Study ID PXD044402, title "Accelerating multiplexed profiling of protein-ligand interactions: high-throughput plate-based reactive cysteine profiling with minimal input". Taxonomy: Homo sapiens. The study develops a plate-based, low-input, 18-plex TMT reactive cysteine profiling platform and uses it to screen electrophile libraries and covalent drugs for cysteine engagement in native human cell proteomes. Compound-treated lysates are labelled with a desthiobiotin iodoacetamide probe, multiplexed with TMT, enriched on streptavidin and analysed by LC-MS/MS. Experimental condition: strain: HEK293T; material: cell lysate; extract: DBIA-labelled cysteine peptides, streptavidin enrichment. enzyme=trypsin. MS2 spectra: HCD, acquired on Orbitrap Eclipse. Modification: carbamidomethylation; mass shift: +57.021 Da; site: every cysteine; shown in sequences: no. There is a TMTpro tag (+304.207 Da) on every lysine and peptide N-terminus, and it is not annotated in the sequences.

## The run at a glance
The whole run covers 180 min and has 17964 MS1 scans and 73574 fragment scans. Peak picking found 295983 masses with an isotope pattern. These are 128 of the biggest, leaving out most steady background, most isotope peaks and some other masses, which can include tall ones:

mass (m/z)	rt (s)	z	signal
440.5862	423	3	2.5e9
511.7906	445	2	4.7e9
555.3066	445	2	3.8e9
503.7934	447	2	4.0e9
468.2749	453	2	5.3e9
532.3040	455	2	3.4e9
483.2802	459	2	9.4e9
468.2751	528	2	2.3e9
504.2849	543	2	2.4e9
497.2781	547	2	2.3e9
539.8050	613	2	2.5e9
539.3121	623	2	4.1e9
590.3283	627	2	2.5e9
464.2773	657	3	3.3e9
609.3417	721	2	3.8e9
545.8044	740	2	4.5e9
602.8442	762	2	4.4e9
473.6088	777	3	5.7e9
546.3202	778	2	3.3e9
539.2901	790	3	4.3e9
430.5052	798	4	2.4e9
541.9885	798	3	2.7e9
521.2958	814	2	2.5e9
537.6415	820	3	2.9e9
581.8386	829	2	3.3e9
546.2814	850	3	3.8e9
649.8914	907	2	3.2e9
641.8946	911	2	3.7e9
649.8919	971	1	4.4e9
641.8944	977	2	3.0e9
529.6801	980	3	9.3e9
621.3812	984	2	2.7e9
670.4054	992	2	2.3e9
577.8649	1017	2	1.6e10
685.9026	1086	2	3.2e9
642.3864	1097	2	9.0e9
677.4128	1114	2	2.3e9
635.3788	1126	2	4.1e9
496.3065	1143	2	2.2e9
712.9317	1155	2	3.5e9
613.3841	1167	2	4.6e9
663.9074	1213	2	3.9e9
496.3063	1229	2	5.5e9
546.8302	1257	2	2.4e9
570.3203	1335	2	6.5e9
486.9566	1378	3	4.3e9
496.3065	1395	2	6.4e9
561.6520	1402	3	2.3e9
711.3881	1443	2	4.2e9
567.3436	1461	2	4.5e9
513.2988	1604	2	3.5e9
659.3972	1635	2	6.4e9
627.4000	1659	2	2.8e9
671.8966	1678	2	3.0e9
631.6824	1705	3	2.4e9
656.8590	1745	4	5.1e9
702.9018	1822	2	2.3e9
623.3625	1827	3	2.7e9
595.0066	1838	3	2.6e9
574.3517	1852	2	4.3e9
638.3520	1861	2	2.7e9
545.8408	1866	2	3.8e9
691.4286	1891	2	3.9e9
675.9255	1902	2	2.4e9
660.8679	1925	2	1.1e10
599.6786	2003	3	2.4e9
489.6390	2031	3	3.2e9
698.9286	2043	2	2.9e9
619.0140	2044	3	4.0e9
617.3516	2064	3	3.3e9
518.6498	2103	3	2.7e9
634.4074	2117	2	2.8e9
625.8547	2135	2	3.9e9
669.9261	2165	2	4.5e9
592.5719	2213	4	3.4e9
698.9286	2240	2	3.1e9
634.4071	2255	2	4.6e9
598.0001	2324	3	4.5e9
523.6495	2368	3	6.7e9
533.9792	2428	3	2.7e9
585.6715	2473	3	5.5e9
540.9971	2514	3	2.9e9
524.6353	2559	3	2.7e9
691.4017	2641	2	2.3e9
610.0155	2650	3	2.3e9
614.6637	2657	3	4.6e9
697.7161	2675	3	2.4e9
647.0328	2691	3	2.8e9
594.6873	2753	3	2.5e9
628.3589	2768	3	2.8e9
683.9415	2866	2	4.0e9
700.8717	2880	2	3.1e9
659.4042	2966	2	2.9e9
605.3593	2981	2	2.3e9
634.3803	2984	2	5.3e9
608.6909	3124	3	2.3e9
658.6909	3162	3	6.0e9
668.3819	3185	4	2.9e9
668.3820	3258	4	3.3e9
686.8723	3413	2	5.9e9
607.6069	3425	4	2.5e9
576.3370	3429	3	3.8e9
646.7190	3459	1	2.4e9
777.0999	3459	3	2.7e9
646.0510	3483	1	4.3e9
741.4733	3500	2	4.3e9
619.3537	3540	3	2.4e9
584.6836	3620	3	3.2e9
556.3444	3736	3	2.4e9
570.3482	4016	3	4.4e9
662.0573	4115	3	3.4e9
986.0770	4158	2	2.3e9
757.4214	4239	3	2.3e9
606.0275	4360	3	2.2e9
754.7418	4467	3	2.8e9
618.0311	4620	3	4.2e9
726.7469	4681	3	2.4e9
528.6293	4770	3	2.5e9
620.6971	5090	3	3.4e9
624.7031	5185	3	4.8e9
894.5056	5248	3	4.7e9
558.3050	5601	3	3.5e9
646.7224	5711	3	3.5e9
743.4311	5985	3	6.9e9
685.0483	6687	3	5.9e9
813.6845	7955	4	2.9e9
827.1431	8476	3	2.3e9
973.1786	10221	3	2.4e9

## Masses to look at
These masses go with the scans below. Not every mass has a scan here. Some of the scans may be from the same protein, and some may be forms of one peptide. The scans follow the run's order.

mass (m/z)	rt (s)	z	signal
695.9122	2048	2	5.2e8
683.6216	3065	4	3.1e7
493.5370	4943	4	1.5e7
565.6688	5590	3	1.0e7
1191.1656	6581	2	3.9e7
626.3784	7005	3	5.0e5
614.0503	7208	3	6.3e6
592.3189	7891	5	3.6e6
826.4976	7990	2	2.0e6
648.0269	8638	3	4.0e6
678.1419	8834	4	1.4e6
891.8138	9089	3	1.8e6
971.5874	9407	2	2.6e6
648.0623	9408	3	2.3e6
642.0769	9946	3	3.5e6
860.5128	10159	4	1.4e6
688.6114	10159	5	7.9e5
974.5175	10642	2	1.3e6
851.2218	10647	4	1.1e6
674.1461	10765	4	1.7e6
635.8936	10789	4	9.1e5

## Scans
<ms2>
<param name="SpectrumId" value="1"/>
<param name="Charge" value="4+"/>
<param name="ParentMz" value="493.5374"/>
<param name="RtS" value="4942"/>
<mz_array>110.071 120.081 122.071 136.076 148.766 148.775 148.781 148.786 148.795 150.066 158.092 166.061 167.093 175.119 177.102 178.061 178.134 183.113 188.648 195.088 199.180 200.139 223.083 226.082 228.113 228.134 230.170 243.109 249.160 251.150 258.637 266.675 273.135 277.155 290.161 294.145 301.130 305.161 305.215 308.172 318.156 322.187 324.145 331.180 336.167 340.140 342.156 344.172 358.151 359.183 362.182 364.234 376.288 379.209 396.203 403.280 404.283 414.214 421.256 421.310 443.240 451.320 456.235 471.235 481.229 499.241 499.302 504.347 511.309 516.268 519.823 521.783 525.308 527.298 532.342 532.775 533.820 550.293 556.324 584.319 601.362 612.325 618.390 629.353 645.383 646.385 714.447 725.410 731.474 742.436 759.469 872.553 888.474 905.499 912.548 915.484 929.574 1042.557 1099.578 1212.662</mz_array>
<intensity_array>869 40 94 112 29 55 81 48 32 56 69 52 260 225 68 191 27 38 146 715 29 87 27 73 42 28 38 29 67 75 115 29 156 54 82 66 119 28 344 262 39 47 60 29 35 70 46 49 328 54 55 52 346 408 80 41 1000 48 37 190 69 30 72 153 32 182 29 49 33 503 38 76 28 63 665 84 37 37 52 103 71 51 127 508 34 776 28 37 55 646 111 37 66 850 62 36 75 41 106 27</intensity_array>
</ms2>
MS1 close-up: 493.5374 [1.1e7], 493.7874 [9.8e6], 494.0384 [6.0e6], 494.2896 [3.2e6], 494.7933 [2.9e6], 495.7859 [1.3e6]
Sequences that fit:
1) VQNLLGHYLIHGFR, probability 99%
From: tRNA (34-2'-O)-methyltransferase regulator WDR6 (WDR6, Q9NNW5)
What each peak is: 404.283 b1+, 110.071 imm(H), 905.499 y7+, 646.385 b3+, 195.088 int(GH), 532.342 b2+, 742.436 y6+, 629.353 y5+, 516.268 y4+, 379.209 y3+, 376.288 a1+, 305.215 tag ion, 358.151 int(GHY), 308.172 int(LGH), 167.093 int(GH-CO), 175.119 y1+, 499.241 y4-NH3+, 273.135 int(HY-CO), 471.235 int(LGHY), 618.390 a3+, 301.130 int(HY), 258.637 y4++, 136.076 imm(Y), 759.469 b4+, 1099.578 y9+, 200.139 int(NL-CO), 521.783 y8++, 251.150 int(IH), 929.574 b6+, 158.092 y1-NH3+, 249.160 int(YL-CO), 888.474 y7-NH3+, 527.298 int(HYLI), 912.548 b6-NH3+, 731.474 a4+, 362.182 y3-NH3+, 277.155 int(YL), 364.234 int(LIH), 612.325 y5-NH3+, 504.347 a2+, 414.214 int(HYL), 322.187 y2+, 342.156 int(HGF), 1042.557 y8+, 120.081 imm(F), 550.293 y9++, 725.410 y6-NH3+, 872.553 b5+, 533.820 b7++, 421.256 int(LLGH), 243.109 int(QN), 305.161 y2-NH3+, 228.134 int(NL), 525.308 b7-NH3++, 1212.662 y10+

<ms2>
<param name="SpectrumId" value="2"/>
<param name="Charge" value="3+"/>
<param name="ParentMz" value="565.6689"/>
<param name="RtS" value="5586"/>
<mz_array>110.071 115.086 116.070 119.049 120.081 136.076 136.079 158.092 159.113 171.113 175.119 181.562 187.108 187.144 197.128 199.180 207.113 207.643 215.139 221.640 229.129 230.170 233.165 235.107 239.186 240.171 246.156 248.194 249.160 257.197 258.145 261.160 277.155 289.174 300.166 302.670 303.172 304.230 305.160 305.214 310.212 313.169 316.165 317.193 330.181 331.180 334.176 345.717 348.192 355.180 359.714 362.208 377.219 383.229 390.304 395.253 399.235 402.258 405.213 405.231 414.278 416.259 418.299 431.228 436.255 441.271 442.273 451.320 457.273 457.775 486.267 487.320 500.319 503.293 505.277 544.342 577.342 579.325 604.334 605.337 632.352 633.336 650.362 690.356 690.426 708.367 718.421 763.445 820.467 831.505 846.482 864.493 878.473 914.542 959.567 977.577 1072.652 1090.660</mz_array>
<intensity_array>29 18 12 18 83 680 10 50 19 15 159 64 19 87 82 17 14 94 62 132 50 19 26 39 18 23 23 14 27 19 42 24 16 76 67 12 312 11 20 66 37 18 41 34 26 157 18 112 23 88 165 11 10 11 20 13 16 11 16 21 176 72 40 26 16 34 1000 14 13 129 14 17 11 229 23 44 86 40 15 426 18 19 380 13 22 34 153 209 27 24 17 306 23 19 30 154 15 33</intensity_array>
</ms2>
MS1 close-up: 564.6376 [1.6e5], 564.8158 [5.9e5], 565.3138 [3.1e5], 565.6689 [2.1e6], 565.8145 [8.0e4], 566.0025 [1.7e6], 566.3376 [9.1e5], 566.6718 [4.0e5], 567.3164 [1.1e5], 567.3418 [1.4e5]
Sequences that fit:
1) HYLLTLFSVAAR, probability 99%
From: A disintegrin and metalloproteinase with thrombospondin motifs 1 (ADAMTS1, Q9UHI8)
What each peak is: 442.273 b1+, 136.076 imm(Y), 605.337 b2+, 650.362 y6+, 303.172 b2++, 864.493 y8+, 503.293 y5+, 763.445 y7+, 414.278 a1+, 359.714 b3++, 175.119 y1+, 977.577 y9+, 718.421 b3+, 221.640 b1++, 457.775 b5-H2O++, 187.144 int(LT-CO), 577.342 a2+, 120.081 imm(F), 197.128 int(LT-H2O), 416.259 y4+, 300.166 y3-NH3+, 305.214 tag ion, 215.139 int(LT), 158.092 y1-NH3+, 229.129 y2-NH3+, 258.145 int(SVA), 316.165 int(FSV-H2O), 235.107 int(FS), 317.193 y3+, 1090.660 y10+, 959.567 y9-H2O+, 110.071 imm(H), 249.160 int(YL-CO), 330.181 int(LFS-H2O), 233.165 int(LF-CO), 831.505 b4+, 261.160 int(LF), 348.192 int(LFS), 246.156 y2+, 690.426 a3+, 914.542 b5-H2O+, 187.108 int(SV), 159.113 int(SV-CO), 633.336 y6-NH3+, 632.352 y6-H2O+, 334.176 int(FSV), 846.482 y8-H2O+, 399.235 y4-NH3+, 277.155 int(YL), 405.213 int(FSVA), 171.113 int(VA), 1072.652 y10-H2O+, 486.267 y5-NH3+, 207.113 int(FS-CO), 362.208 int(TLF)

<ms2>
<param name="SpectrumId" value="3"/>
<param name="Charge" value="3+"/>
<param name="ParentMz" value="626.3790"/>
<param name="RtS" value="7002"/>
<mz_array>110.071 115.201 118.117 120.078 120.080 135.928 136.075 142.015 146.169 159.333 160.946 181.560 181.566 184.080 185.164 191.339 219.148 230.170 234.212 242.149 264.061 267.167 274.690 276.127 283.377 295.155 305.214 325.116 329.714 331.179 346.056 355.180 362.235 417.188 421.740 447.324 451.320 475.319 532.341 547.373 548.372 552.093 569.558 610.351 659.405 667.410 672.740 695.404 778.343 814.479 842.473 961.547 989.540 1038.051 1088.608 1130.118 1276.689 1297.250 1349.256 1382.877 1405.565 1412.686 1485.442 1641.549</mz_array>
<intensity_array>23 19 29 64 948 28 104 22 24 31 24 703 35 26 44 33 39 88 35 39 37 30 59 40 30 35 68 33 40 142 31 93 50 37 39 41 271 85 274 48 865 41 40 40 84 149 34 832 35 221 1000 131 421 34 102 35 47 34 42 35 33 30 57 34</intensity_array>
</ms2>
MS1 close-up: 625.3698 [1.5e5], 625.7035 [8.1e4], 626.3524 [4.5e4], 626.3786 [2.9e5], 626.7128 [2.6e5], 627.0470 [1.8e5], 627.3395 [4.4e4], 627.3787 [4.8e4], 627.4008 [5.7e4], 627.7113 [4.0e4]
Sequences that fit:
1) GIGYFFVLQPK, probability 99%
From: A disintegrin and metalloproteinase with thrombospondin motifs 1 (ADAMTS1, Q9UHI8)
What each peak is: 842.473 b5+, 120.080 imm(F), 548.372 y2+, 695.404 b4+, 989.540 b6+, 532.341 b3+, 451.320 y1+, 814.479 a5+, 667.410 a4+, 961.547 a6+, 136.075 imm(Y), 1088.608 b7+, 475.319 b2+, 659.405 y3-NH3+, 305.214 tag ion, 274.690 y2++, 362.235 b1+, 447.324 a2+, 242.149 int(LQ)

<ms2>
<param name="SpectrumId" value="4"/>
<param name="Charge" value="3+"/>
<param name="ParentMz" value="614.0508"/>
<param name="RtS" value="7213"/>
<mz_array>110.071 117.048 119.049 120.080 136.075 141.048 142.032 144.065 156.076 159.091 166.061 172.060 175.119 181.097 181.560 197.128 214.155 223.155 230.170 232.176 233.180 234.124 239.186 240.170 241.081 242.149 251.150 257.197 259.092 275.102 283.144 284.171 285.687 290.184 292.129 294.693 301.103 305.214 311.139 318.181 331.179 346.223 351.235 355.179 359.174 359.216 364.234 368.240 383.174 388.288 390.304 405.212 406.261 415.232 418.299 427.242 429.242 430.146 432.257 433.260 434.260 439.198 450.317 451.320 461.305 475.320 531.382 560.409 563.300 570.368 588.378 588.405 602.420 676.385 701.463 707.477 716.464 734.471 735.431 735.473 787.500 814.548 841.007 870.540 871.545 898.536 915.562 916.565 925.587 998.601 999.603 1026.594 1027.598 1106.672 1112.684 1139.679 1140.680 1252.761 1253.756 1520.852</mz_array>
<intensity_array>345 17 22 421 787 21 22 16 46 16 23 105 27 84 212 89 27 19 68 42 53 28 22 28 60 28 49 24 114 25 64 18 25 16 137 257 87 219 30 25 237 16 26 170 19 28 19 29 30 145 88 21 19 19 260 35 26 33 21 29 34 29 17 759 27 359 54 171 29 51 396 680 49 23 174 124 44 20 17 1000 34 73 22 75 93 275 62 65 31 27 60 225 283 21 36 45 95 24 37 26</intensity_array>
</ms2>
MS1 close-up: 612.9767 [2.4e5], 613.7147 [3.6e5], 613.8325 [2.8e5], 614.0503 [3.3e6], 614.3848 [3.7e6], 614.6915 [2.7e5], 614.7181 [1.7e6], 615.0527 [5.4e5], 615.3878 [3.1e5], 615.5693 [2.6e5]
Sequences that fit:
1) LGLFYQLLHK, probability 99%
From: 2-hydroxyacyl-CoA lyase 2 (ILVBL, A1L0T0)
What each peak is: 735.473 b4+, 136.075 imm(Y), 451.320 y1+, 588.405 b3+, 120.080 imm(F), 588.378 y2+, 475.320 b2+, 110.071 imm(H), 1027.598 b6+ iso1, 898.536 b5+, 418.299 b1+, 294.693 y2++, 1026.594 b6+, 305.214 tag ion, 701.463 y3+, 560.409 a3+, 292.129 int(YQ), 707.477 a4+, 390.304 a1+, 870.540 a5+, 814.548 y4+, 283.144 int(FY-CO), 570.368 y2-H2O+, 251.150 int(LH), 1139.679 b7+, 1253.756 b8+ iso1, 925.587 y5-NH3+, 311.139 int(FY), 439.198 int(FYQ), 242.149 int(QL), 998.601 a6+, 214.155 int(QL-CO), 351.235 y3++, 318.181 int(GLF), 1252.761 b8+, 405.212 int(YQL), 364.234 int(LLH), 223.155 int(LH-CO)

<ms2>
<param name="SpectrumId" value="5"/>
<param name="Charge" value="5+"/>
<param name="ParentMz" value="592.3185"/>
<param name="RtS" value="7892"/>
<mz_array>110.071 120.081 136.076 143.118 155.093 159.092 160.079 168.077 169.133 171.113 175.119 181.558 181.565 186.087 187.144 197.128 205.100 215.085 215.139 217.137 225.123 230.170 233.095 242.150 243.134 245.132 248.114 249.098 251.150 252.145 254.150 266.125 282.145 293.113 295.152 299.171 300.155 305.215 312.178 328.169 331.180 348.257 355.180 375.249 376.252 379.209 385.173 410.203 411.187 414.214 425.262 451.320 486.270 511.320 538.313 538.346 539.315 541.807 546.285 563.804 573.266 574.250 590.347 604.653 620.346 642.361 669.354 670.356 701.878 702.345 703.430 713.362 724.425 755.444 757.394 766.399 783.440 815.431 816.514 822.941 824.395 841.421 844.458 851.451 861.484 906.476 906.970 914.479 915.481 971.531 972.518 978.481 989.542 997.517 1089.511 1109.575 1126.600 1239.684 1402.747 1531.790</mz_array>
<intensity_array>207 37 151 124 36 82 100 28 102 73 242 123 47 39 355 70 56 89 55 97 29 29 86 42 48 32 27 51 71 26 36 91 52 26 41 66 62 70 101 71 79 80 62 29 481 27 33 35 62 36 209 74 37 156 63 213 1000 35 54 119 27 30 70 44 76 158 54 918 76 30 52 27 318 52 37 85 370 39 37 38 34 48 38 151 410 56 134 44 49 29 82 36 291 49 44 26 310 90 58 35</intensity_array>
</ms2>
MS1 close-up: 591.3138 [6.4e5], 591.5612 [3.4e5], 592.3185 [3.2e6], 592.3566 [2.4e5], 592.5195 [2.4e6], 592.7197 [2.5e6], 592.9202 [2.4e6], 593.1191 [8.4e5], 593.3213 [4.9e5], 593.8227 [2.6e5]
Sequences that fit:
1) AYMLMTLQGLEYLHQHWILHR, probability 99%
From: Cyclin-dependent kinase 7 (CDK7, P50613)
What each peak is: 539.315 b2+, 670.356 b3+, 376.252 b1+, 861.484 y6+, 783.440 b4+, 187.144 int(TL-CO), 724.425 y5+, 1126.600 y8+, 989.542 y7+, 175.119 y1+, 538.346 y4+, 425.262 y3+, 110.071 imm(H), 642.361 a3+, 511.320 a2+, 851.451 y13++, 136.076 imm(Y), 906.970 y14-NH3++, 143.118 int(GL-CO), 563.804 y8++, 312.178 y2+, 217.137 int(ML-CO), 266.125 int(HQ), 1239.684 y9+, 215.085 int(MT-H2O), 233.095 int(MT), 766.399 y11++, 972.518 y7-NH3+, 159.092 imm(W), 348.257 a1+, 701.878 y10++, 620.346 y9++, 171.113 int(GL), 251.150 int(LH), 305.215 tag ion, 197.128 int(TL-H2O), 299.171 int(LQG), 300.155 int(GLE), 1402.747 y10+, 205.100 int(MT-CO), 906.476 y14-H2O++, 215.139 int(TL), 282.145 int(GLE-H2O), 755.444 a4+, 915.481 y14++, 997.517 b6-H2O+, 243.134 int(LE), 914.479 b5+, 242.150 y5+++, 295.152 y2-NH3+, 186.087 int(QG), 844.458 y6-NH3+, 822.941 y12++, 757.394 y11-H2O++, 414.214 int(YLH), 1531.790 y11+, 245.132 int(ML), 225.123 int(LE-H2O), 379.209 int(LHQ), 293.113 int(EY), 1109.575 y8-NH3+

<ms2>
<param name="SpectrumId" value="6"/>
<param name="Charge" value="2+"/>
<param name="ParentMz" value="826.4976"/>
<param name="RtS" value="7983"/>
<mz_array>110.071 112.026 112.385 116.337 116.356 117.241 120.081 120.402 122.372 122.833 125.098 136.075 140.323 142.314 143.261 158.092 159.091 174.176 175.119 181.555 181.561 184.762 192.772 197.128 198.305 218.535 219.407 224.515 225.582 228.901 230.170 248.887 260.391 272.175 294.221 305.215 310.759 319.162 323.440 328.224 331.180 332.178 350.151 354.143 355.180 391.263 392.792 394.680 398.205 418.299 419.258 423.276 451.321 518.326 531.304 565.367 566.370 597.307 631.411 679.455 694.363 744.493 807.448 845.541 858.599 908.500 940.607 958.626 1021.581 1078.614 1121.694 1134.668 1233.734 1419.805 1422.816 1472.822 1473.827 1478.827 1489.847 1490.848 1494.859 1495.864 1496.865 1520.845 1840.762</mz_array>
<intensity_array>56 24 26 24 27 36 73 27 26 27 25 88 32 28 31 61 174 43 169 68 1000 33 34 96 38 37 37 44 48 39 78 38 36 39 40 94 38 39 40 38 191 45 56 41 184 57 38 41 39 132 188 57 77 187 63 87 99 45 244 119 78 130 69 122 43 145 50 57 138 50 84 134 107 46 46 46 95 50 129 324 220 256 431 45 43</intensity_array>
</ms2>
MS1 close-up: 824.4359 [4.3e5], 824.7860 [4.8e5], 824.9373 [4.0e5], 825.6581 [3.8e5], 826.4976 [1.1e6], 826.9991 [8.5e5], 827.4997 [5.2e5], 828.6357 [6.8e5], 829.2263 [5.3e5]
Sequences that fit:
1) NVLITLYWLGR, probability 99%
From: LIM domain only protein 7 (LMO7, Q8WWI1)
What each peak is: 631.411 b3+, 419.258 b1+, 518.326 b2+, 159.091 imm(W), 175.119 y1+, 908.500 y7+, 1021.581 y8+, 1134.668 y9+, 744.493 b4+, 845.541 b5+, 1233.734 y10+, 305.215 tag ion, 136.075 imm(Y), 1121.694 b7+, 694.363 y5+, 807.448 y6+, 531.304 y4+, 158.092 y1-NH3+, 391.263 a1+, 958.626 b6+, 940.607 b6-H2O+, 328.224 int(LIT)

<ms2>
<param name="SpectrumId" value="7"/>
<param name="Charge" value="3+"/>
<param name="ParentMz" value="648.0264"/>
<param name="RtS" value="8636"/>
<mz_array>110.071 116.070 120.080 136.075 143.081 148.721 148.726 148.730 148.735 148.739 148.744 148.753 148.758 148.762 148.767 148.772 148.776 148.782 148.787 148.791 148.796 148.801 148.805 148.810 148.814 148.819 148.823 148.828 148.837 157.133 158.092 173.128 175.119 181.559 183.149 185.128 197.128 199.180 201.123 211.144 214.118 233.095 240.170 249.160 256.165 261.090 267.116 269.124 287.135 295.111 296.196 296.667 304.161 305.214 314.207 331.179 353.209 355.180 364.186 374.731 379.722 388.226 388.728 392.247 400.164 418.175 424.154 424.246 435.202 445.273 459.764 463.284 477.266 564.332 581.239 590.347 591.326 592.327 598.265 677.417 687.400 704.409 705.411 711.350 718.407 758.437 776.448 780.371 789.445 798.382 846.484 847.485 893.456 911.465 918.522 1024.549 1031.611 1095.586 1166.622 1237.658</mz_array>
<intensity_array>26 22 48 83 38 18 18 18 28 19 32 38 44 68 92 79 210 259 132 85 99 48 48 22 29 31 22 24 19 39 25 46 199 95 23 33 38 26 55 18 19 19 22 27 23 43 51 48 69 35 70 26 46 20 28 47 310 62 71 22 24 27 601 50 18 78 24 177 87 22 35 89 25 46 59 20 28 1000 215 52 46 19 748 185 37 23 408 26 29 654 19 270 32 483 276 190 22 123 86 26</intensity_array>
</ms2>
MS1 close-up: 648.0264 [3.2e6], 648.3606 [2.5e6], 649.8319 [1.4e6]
Sequences that fit:
1) SAELAAALLSIYMER, probability 99%
From: Extended synaptotagmin-1 (ESYT1, Q9BSJ8)
What each peak is: 592.327 b3+, 705.411 b4+, 798.382 y6+, 911.465 y7+, 776.448 b5+, 918.522 b7+, 847.485 b6+, 598.265 y4+, 175.119 y1+, 1024.549 y8+, 711.350 y5+, 1095.586 y9+, 463.284 b2+, 435.202 y3+, 1166.622 y10+, 136.075 imm(Y), 418.175 y3-NH3+, 364.186 int(SIY), 296.196 int(LLS-H2O), 287.135 y2-NH3+, 581.239 y4-NH3+, 201.123 int(LS), 677.417 a4+, 267.116 int(YM-CO), 392.247 b1+, 564.332 a3+, 304.161 y2+, 173.128 int(LS-CO), 687.400 b4-H2O+, 261.090 int(ME), 157.133 int(LA-CO), 143.081 int(AA), 295.111 int(YM), 185.128 int(LA), 893.456 y7-H2O+, 314.207 int(LLS), 1237.658 y11+, 780.371 y6-H2O+, 158.092 y1-NH3+, 424.154 int(YME), 758.437 b5-H2O+, 256.165 int(LAA), 445.273 b2-H2O+, 1031.611 b8+, 305.214 tag ion, 214.118 int(AAA), 233.095 int(ME-CO)

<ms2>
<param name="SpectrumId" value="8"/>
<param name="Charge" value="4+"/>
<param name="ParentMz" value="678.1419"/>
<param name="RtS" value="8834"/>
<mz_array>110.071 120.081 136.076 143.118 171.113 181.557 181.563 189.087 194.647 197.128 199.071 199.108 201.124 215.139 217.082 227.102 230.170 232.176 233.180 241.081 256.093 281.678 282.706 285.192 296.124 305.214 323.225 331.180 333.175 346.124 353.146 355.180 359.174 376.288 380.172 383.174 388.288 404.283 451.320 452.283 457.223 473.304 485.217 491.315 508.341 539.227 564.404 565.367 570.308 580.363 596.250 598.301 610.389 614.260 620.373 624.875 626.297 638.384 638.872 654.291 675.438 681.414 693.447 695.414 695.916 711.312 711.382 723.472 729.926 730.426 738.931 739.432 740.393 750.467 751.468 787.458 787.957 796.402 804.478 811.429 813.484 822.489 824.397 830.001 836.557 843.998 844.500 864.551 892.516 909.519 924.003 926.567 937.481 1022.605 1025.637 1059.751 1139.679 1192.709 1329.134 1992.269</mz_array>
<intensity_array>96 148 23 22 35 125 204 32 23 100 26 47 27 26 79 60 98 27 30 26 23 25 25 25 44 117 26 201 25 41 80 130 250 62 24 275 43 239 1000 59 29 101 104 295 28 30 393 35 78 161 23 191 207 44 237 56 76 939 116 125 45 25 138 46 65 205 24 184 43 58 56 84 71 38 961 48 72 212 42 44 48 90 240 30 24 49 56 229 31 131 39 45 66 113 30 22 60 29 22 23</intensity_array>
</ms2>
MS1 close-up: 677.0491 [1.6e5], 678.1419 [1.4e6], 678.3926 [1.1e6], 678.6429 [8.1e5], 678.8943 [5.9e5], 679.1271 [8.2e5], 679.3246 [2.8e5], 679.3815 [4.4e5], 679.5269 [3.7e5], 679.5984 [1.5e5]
Sequences that fit:
1) FIFTLVGGHISPLLVACEK, probability 90%
From: 2-hydroxyacyl-CoA lyase 2 (ILVBL, A1L0T0)
What each peak is: 451.320 y1+, 580.363 y2+, 120.081 imm(F), 305.214 tag ion, 638.872 b9++, 110.071 imm(H), 739.432 b11++ iso1, 787.957 b12++ iso1, 740.393 y3+, 695.916 b10++ iso1, 1139.679 b8+, 452.283 b1+, 730.426 b11-H2O++ iso1, 738.931 b11++, 844.500 b13++ iso1, 843.998 b13++, 813.484 b4+, 787.458 b12++, 695.414 b10++, 926.567 b5+, 811.429 y4+, 729.926 b11-H2O++, 565.367 b2+, 1025.637 b6+, 281.678 y2-H2O++

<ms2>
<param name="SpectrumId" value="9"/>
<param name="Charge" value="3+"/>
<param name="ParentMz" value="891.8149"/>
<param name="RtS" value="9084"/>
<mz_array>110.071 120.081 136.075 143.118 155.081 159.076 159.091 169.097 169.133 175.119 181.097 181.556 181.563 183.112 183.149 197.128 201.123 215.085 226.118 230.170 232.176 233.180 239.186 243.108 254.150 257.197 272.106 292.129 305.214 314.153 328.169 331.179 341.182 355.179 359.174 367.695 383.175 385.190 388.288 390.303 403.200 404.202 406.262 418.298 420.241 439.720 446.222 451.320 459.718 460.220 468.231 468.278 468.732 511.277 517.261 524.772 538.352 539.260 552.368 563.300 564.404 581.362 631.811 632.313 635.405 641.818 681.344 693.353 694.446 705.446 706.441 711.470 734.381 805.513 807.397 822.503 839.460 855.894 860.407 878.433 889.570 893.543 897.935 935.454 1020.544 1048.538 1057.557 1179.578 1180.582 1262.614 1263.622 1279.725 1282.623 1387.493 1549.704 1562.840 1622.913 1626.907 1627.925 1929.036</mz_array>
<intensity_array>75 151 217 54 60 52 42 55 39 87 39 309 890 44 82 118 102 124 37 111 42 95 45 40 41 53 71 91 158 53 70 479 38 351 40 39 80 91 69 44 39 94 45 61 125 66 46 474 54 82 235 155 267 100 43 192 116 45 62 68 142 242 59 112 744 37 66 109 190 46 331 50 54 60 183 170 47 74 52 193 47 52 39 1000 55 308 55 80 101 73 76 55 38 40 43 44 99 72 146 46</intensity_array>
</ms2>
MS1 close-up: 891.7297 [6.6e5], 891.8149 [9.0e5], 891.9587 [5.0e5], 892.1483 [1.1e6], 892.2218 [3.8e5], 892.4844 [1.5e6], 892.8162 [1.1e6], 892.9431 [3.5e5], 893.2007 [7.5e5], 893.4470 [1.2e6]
Sequences that fit:
1) DSWNAGIMTVMSALSVAPSK, probability 99%
From: MICOS complex subunit MIC13 (MICOS13, Q5XKP0)
What each peak is: 935.454 b6+, 635.405 y3+, 451.320 y1+, 706.441 y4+, 1048.538 b7+, 878.433 b5+, 807.397 b4+, 305.214 tag ion, 420.241 b1+, 538.352 y2+, 693.353 b3+, 1180.582 b8+ iso1, 1179.578 b8+, 1263.622 b9-H2O+ iso1, 1262.614 b9-H2O+, 805.513 y5+, 1020.544 a7+, 159.091 imm(W), 243.108 int(NAG), 403.200 int(GIMT)

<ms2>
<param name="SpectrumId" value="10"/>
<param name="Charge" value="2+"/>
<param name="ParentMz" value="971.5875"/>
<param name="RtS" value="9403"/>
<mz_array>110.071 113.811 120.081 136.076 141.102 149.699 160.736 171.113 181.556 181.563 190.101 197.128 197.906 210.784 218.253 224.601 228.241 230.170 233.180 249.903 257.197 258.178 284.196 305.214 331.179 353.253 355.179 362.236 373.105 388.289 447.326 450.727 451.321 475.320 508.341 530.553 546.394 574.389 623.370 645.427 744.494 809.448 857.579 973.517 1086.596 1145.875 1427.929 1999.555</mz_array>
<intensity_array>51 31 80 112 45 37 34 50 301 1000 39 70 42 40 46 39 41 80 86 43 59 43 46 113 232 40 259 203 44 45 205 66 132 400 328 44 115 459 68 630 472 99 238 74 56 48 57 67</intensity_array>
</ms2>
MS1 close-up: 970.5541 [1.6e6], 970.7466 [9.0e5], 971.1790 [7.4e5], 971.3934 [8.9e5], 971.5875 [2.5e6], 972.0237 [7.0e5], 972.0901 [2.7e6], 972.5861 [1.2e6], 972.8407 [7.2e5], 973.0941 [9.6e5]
Sequences that fit:
1) GLVAVLLYWDGK, probability 99%
From: Nuclear pore complex protein Nup205 (NUP205, Q92621)
What each peak is: 645.427 b4+, 744.494 b5+, 574.389 b3+, 475.320 b2+, 508.341 y2+, 857.579 b6+, 447.326 a2+, 362.236 b1+, 451.321 y1+, 546.394 a3+, 305.214 tag ion, 136.076 imm(Y), 809.448 y4+, 623.370 y3+, 171.113 int(VA), 284.196 int(LVA)

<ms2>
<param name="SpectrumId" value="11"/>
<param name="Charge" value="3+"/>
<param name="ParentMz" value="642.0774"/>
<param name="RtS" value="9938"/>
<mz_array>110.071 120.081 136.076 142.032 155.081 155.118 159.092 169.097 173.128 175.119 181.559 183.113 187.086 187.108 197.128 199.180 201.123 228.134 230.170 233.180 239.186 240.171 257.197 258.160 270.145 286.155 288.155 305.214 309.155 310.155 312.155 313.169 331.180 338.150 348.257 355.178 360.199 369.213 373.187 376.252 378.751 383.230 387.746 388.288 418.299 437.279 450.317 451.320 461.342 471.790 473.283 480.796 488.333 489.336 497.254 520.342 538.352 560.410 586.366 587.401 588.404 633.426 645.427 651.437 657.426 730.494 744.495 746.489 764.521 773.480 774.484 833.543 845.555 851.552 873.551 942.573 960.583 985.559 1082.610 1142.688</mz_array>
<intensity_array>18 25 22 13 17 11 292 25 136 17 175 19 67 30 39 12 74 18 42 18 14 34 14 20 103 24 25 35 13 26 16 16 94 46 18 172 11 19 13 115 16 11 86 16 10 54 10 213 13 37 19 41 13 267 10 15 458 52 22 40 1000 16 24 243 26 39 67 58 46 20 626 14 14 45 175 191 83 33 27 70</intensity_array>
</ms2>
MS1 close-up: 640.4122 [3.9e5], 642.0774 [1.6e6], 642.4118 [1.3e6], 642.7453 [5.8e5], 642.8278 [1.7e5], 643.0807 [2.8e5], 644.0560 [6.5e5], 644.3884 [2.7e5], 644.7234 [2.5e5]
Sequences that fit:
1) ALVWVSLSLLSK, probability 99%
From: Ribonucleases P/MRP protein subunit POP1 (POP1, Q99575)
What each peak is: 588.404 b3+, 774.484 b4+, 538.352 y2+, 159.092 imm(W), 489.336 b2+, 651.437 y3+, 451.320 y1+, 942.573 b6-H2O+, 873.551 b5+, 355.178 int(WVS-H2O), 173.128 int(SL-CO), 376.252 b1+, 270.145 int(SLS-H2O), 960.583 b6+, 201.123 int(SL), 1142.688 b8-H2O+, 746.489 a4+, 560.410 a3+, 764.521 y4+, 851.552 y5+, 305.214 tag ion, 187.108 int(VS), 288.155 int(SLS), 169.097 int(VS-H2O), 286.155 int(VW), 258.160 int(VW-CO), 183.113 int(SL-H2O), 348.257 a1+, 633.426 y3-H2O+, 520.342 y2-H2O+, 845.555 a5+, 833.543 y5-H2O+, 461.342 a2+, 373.187 int(WVS)

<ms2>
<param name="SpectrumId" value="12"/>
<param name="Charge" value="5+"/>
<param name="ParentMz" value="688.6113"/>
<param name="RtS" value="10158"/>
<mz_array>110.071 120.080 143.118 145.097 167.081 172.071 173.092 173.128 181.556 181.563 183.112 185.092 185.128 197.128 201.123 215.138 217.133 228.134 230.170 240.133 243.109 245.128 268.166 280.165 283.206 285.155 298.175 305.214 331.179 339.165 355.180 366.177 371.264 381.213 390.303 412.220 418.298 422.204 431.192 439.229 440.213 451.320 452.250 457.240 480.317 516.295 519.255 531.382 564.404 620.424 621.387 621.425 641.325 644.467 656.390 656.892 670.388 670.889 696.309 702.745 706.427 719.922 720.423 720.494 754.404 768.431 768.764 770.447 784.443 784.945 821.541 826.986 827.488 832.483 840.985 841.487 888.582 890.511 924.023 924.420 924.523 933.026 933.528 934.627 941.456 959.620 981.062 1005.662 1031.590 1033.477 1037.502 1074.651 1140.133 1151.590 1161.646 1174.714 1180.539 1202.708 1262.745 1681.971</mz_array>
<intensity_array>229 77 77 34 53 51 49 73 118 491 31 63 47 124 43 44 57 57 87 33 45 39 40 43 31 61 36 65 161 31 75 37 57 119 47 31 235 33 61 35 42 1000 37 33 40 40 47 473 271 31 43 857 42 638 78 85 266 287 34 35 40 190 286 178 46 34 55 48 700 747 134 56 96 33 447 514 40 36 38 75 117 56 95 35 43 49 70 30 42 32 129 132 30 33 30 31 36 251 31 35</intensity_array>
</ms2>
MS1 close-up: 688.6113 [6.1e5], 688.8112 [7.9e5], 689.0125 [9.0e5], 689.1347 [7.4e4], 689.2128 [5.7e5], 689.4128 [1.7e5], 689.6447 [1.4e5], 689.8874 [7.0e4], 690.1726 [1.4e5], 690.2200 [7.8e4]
Sequences that fit:
1) LLLPFADQHVEIPSLTAGNIALTVGLK, probability 99%
From: Ribosome-releasing factor 2, mitochondrial (GFM2, Q969S9)
What each peak is: 451.320 y1+, 621.425 y3+, 784.945 b11++ iso1, 784.443 b11++, 644.467 b3+, 841.487 b12++ iso1, 531.382 b2+, 840.985 b12++, 670.889 b9++ iso1, 720.423 b10++ iso1, 564.404 y2+, 670.388 b9++, 1202.708 b8+, 418.298 b1+, 110.071 imm(H), 719.922 b10++, 720.494 y4+, 821.541 y5+, 1074.651 b7+, 197.128 int(LT-H2O), 933.528 b14++ iso1, 120.080 imm(F), 173.128 int(SL-CO), 981.062 b15-NH3++, 305.214 tag ion, 185.092 int(PS), 285.155 int(GNI), 431.192 int(PFAD), 217.133 int(PF-CO), 228.134 int(NI), 933.026 b14++, 167.081 int(PS-H2O), 172.071 int(GN), 173.092 int(TA), 959.620 b6+, 390.303 a1+, 185.128 int(IA), 243.109 int(AGN), 215.138 int(LT), 201.123 int(SL), 280.165 int(IPS-H2O), 888.582 b5+, 245.128 int(PF), 924.023 b14-H2O++, 366.177 int(HVE), 298.175 int(IPS), 934.627 y6+, 145.097 int(TA-CO), 696.309 int(PFADQH), 1174.714 a8+, 183.112 int(SL-H2O), 1005.662 y7+

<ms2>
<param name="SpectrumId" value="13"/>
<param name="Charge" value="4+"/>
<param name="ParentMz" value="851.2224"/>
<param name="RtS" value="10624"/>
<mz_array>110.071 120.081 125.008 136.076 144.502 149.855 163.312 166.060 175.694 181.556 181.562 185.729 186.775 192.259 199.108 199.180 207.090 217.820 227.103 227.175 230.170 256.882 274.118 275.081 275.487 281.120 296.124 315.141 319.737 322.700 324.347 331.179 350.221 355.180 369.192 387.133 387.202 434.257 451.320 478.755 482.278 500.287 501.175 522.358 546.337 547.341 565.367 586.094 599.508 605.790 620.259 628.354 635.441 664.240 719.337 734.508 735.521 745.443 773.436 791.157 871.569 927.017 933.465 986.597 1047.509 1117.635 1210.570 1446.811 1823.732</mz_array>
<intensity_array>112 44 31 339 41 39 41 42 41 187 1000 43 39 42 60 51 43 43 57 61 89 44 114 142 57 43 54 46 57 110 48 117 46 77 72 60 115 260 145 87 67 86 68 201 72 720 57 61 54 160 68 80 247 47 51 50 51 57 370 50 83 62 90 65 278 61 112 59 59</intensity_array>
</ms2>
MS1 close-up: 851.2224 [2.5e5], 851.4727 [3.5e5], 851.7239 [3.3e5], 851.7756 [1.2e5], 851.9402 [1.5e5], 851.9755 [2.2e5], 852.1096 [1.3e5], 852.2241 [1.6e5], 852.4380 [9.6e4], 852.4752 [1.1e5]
Sequences that fit:
1) ELPECNYLLISWLIVHMDHVIAK, probability 99%
From: RalA-binding protein 1 (RALBP1, Q15311)
What each peak is: 547.341 b2+, 773.436 b4+, 136.076 imm(Y), 1047.509 b6+, 434.257 b1+, 635.441 y3+, 522.358 y2+, 451.320 y1+, 275.081 int(CN), 387.202 int(ISW), 274.118 int(SW), 1210.570 b7+, 110.071 imm(H), 933.465 b5+, 500.287 int(LISW), 871.569 y5+, 369.192 int(ISW-H2O), 501.175 int(PECN), 986.597 y6+, 927.017 y13++, 1117.635 y7+, 227.175 int(LL), 199.108 int(PE-CO), 387.133 int(PEC), 227.103 int(PE), 745.443 a4+, 199.180 int(LL-CO), 734.508 y4+, 664.240 int(PECNY), 350.221 int(IVH)

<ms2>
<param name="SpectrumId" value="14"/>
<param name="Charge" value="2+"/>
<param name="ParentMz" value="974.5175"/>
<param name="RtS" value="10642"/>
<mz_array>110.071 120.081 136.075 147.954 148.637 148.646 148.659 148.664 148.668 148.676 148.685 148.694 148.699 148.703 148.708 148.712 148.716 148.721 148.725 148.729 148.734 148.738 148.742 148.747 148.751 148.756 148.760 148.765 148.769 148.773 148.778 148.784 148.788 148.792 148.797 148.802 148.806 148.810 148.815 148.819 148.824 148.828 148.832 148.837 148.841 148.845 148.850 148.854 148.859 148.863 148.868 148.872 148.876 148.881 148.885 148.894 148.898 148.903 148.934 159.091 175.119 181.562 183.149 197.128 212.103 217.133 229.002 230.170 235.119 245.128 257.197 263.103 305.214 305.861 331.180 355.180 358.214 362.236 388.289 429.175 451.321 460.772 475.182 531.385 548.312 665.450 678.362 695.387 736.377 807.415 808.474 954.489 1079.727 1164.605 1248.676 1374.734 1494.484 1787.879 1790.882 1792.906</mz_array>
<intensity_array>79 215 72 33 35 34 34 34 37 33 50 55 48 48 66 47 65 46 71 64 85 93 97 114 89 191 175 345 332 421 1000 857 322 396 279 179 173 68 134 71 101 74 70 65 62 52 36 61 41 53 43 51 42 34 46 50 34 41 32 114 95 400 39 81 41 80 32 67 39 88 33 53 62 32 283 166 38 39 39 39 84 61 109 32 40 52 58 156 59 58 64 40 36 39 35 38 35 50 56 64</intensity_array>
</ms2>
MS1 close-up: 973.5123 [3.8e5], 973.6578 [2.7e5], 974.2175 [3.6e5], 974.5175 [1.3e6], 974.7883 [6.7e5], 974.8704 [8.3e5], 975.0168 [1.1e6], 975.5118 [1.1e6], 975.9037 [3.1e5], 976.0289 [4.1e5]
Sequences that fit:
1) GWGMAFWIPFIYR, probability 80%
From: Ribonucleases P/MRP protein subunit POP1 (POP1, Q99575), if the peptide is right
What each peak is: 120.081 imm(F), 695.387 y5+, 159.091 imm(W), 175.119 y1+, 136.075 imm(Y), 808.474 y6+, 305.214 tag ion, 736.377 b4+, 678.362 y5-NH3+, 807.415 b5+, 548.312 b2+, 954.489 b6+, 362.236 b1+

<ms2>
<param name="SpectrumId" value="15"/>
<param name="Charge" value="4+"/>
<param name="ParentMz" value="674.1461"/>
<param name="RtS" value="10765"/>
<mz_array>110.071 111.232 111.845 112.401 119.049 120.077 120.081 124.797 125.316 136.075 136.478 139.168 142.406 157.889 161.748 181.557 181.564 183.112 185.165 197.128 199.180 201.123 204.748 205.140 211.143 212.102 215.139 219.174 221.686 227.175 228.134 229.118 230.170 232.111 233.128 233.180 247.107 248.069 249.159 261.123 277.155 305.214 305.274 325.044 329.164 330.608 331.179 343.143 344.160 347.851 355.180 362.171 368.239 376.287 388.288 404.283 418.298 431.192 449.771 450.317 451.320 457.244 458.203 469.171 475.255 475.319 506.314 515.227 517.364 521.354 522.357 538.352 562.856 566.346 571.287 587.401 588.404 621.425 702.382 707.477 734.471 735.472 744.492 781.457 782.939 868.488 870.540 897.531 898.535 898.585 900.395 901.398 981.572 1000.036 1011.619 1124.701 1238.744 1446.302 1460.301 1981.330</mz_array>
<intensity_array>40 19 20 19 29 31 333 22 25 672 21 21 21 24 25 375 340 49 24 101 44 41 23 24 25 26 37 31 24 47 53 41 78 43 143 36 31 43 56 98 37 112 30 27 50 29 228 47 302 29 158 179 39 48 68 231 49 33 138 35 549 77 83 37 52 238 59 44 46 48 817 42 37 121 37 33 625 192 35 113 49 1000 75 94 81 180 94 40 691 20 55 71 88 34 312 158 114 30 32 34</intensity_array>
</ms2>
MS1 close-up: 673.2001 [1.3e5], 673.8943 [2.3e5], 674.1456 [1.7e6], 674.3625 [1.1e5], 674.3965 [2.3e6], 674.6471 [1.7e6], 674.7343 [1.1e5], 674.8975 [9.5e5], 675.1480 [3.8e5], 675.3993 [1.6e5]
Sequences that fit:
1) VALFYLLNPYTILSCVAK, probability 99%
From: GPI-anchor transamidase component PIGU (PIGU, Q9H490)
What each peak is: 735.472 b4+, 522.357 y2+, 898.535 b5+, 136.075 imm(Y), 588.404 b3+, 451.320 y1+, 120.081 imm(F), 1011.619 b6+, 344.160 int(PYT-H2O), 475.319 b2+, 404.283 b1+, 621.425 y3+, 868.488 y5+, 362.171 int(PYT), 1124.701 b7+, 233.128 int(PY-CO), 1238.744 b8+, 707.477 a4+, 305.214 tag ion, 197.128 int(TI-H2O), 261.123 int(PY), 870.540 a5+, 781.457 y4+, 981.572 y6+, 249.159 int(YL-CO), 228.134 int(LN), 475.255 int(PYTI), 183.112 int(LS-H2O), 376.287 a1+, 227.175 int(LL), 199.180 int(LL-CO), 248.069 int(SC), 201.123 int(LS), 215.139 int(TI), 277.155 int(YL), 212.102 int(NP)

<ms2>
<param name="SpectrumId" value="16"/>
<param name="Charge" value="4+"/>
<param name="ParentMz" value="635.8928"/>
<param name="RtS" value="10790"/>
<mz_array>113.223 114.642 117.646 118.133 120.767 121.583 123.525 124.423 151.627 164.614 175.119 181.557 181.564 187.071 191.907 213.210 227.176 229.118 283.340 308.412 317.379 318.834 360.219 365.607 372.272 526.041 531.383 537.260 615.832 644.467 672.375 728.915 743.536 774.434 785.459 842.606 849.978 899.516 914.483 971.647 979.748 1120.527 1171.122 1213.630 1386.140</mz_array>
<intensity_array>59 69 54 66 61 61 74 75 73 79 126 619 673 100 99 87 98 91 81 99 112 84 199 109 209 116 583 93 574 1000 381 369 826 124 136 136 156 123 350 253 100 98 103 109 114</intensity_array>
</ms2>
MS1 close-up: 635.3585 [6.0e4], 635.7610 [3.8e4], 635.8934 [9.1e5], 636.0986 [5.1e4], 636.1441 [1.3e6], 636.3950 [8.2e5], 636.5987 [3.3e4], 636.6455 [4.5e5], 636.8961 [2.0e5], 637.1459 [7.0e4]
Sequences that fit:
1) LLIVVELLLGEIPDRLQFR, probability 99%
From: 26S proteasome non-ATPase regulatory subunit 3 (PSMD3, O43242)
What each peak is: 644.467 b3+, 743.536 b4+, 531.383 b2+, 615.832 y10++, 672.375 y11++, 728.915 y12++, 914.483 y7-NH3+, 971.647 b6+, 360.219 y5++, 849.978 y14++, 842.606 b5+, 785.459 y13++, 175.119 y1+, 899.516 y15++, 1213.630 y10-NH3+, 187.071 int(GE), 227.176 int(LI), 229.118 int(VE)

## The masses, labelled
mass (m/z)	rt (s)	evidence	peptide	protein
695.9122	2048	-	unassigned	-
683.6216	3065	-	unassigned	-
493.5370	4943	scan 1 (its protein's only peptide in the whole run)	VQNLLGHYLIHGFR	WDR6 (rests on one peptide)
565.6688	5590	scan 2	HYLLTLFSVAAR	ADAMTS1
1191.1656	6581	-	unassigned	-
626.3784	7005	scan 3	GIGYFFVLQPK	ADAMTS1
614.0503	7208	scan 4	LGLFYQLLHK	ILVBL
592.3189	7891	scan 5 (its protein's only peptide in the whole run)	AYMLMTLQGLEYLHQHWILHR	CDK7 (rests on one peptide)
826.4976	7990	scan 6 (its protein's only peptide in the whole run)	NVLITLYWLGR	LMO7 (rests on one peptide)
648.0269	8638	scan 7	SAELAAALLSIYMER	ESYT1
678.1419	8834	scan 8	FIFTLVGGHISPLLVACEK	ILVBL
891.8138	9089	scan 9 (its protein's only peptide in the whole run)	DSWNAGIMTVMSALSVAPSK	MICOS13 (rests on one peptide)
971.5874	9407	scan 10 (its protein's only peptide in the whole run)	GLVAVLLYWDGK	NUP205 (rests on one peptide)
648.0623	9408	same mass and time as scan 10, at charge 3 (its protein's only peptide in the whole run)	GLVAVLLYWDGK	NUP205 (rests on one peptide)
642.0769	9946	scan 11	ALVWVSLSLLSK	POP1
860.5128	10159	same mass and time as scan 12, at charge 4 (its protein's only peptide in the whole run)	LLLPFADQHVEIPSLTAGNIALTVGLK	GFM2 (rests on one peptide)
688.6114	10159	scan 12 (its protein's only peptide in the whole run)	LLLPFADQHVEIPSLTAGNIALTVGLK	GFM2 (rests on one peptide)
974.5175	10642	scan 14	GWGMAFWIPFIYR (uncertain)	POP1, if the peptide is right
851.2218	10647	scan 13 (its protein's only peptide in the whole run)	ELPECNYLLISWLIVHMDHVIAK	RALBP1 (rests on one peptide)
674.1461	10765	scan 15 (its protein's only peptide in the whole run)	VALFYLLNPYTILSCVAK	PIGU (rests on one peptide)
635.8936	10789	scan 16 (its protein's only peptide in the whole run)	LLIVVELLLGEIPDRLQFR	PSMD3 (rests on one peptide)

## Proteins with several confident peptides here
- Scans 2 and 3: 2 peptides of A disintegrin and metalloproteinase with thrombospondin motifs 1 (ADAMTS1, Q9UHI8). These scans cover residues 280-291 and 666-676 of its 967 residues.
- Scans 4 and 8: 2 peptides of 2-hydroxyacyl-CoA lyase 2 (ILVBL, A1L0T0). These scans cover residues 36-45 and 69-87 of its 632 residues.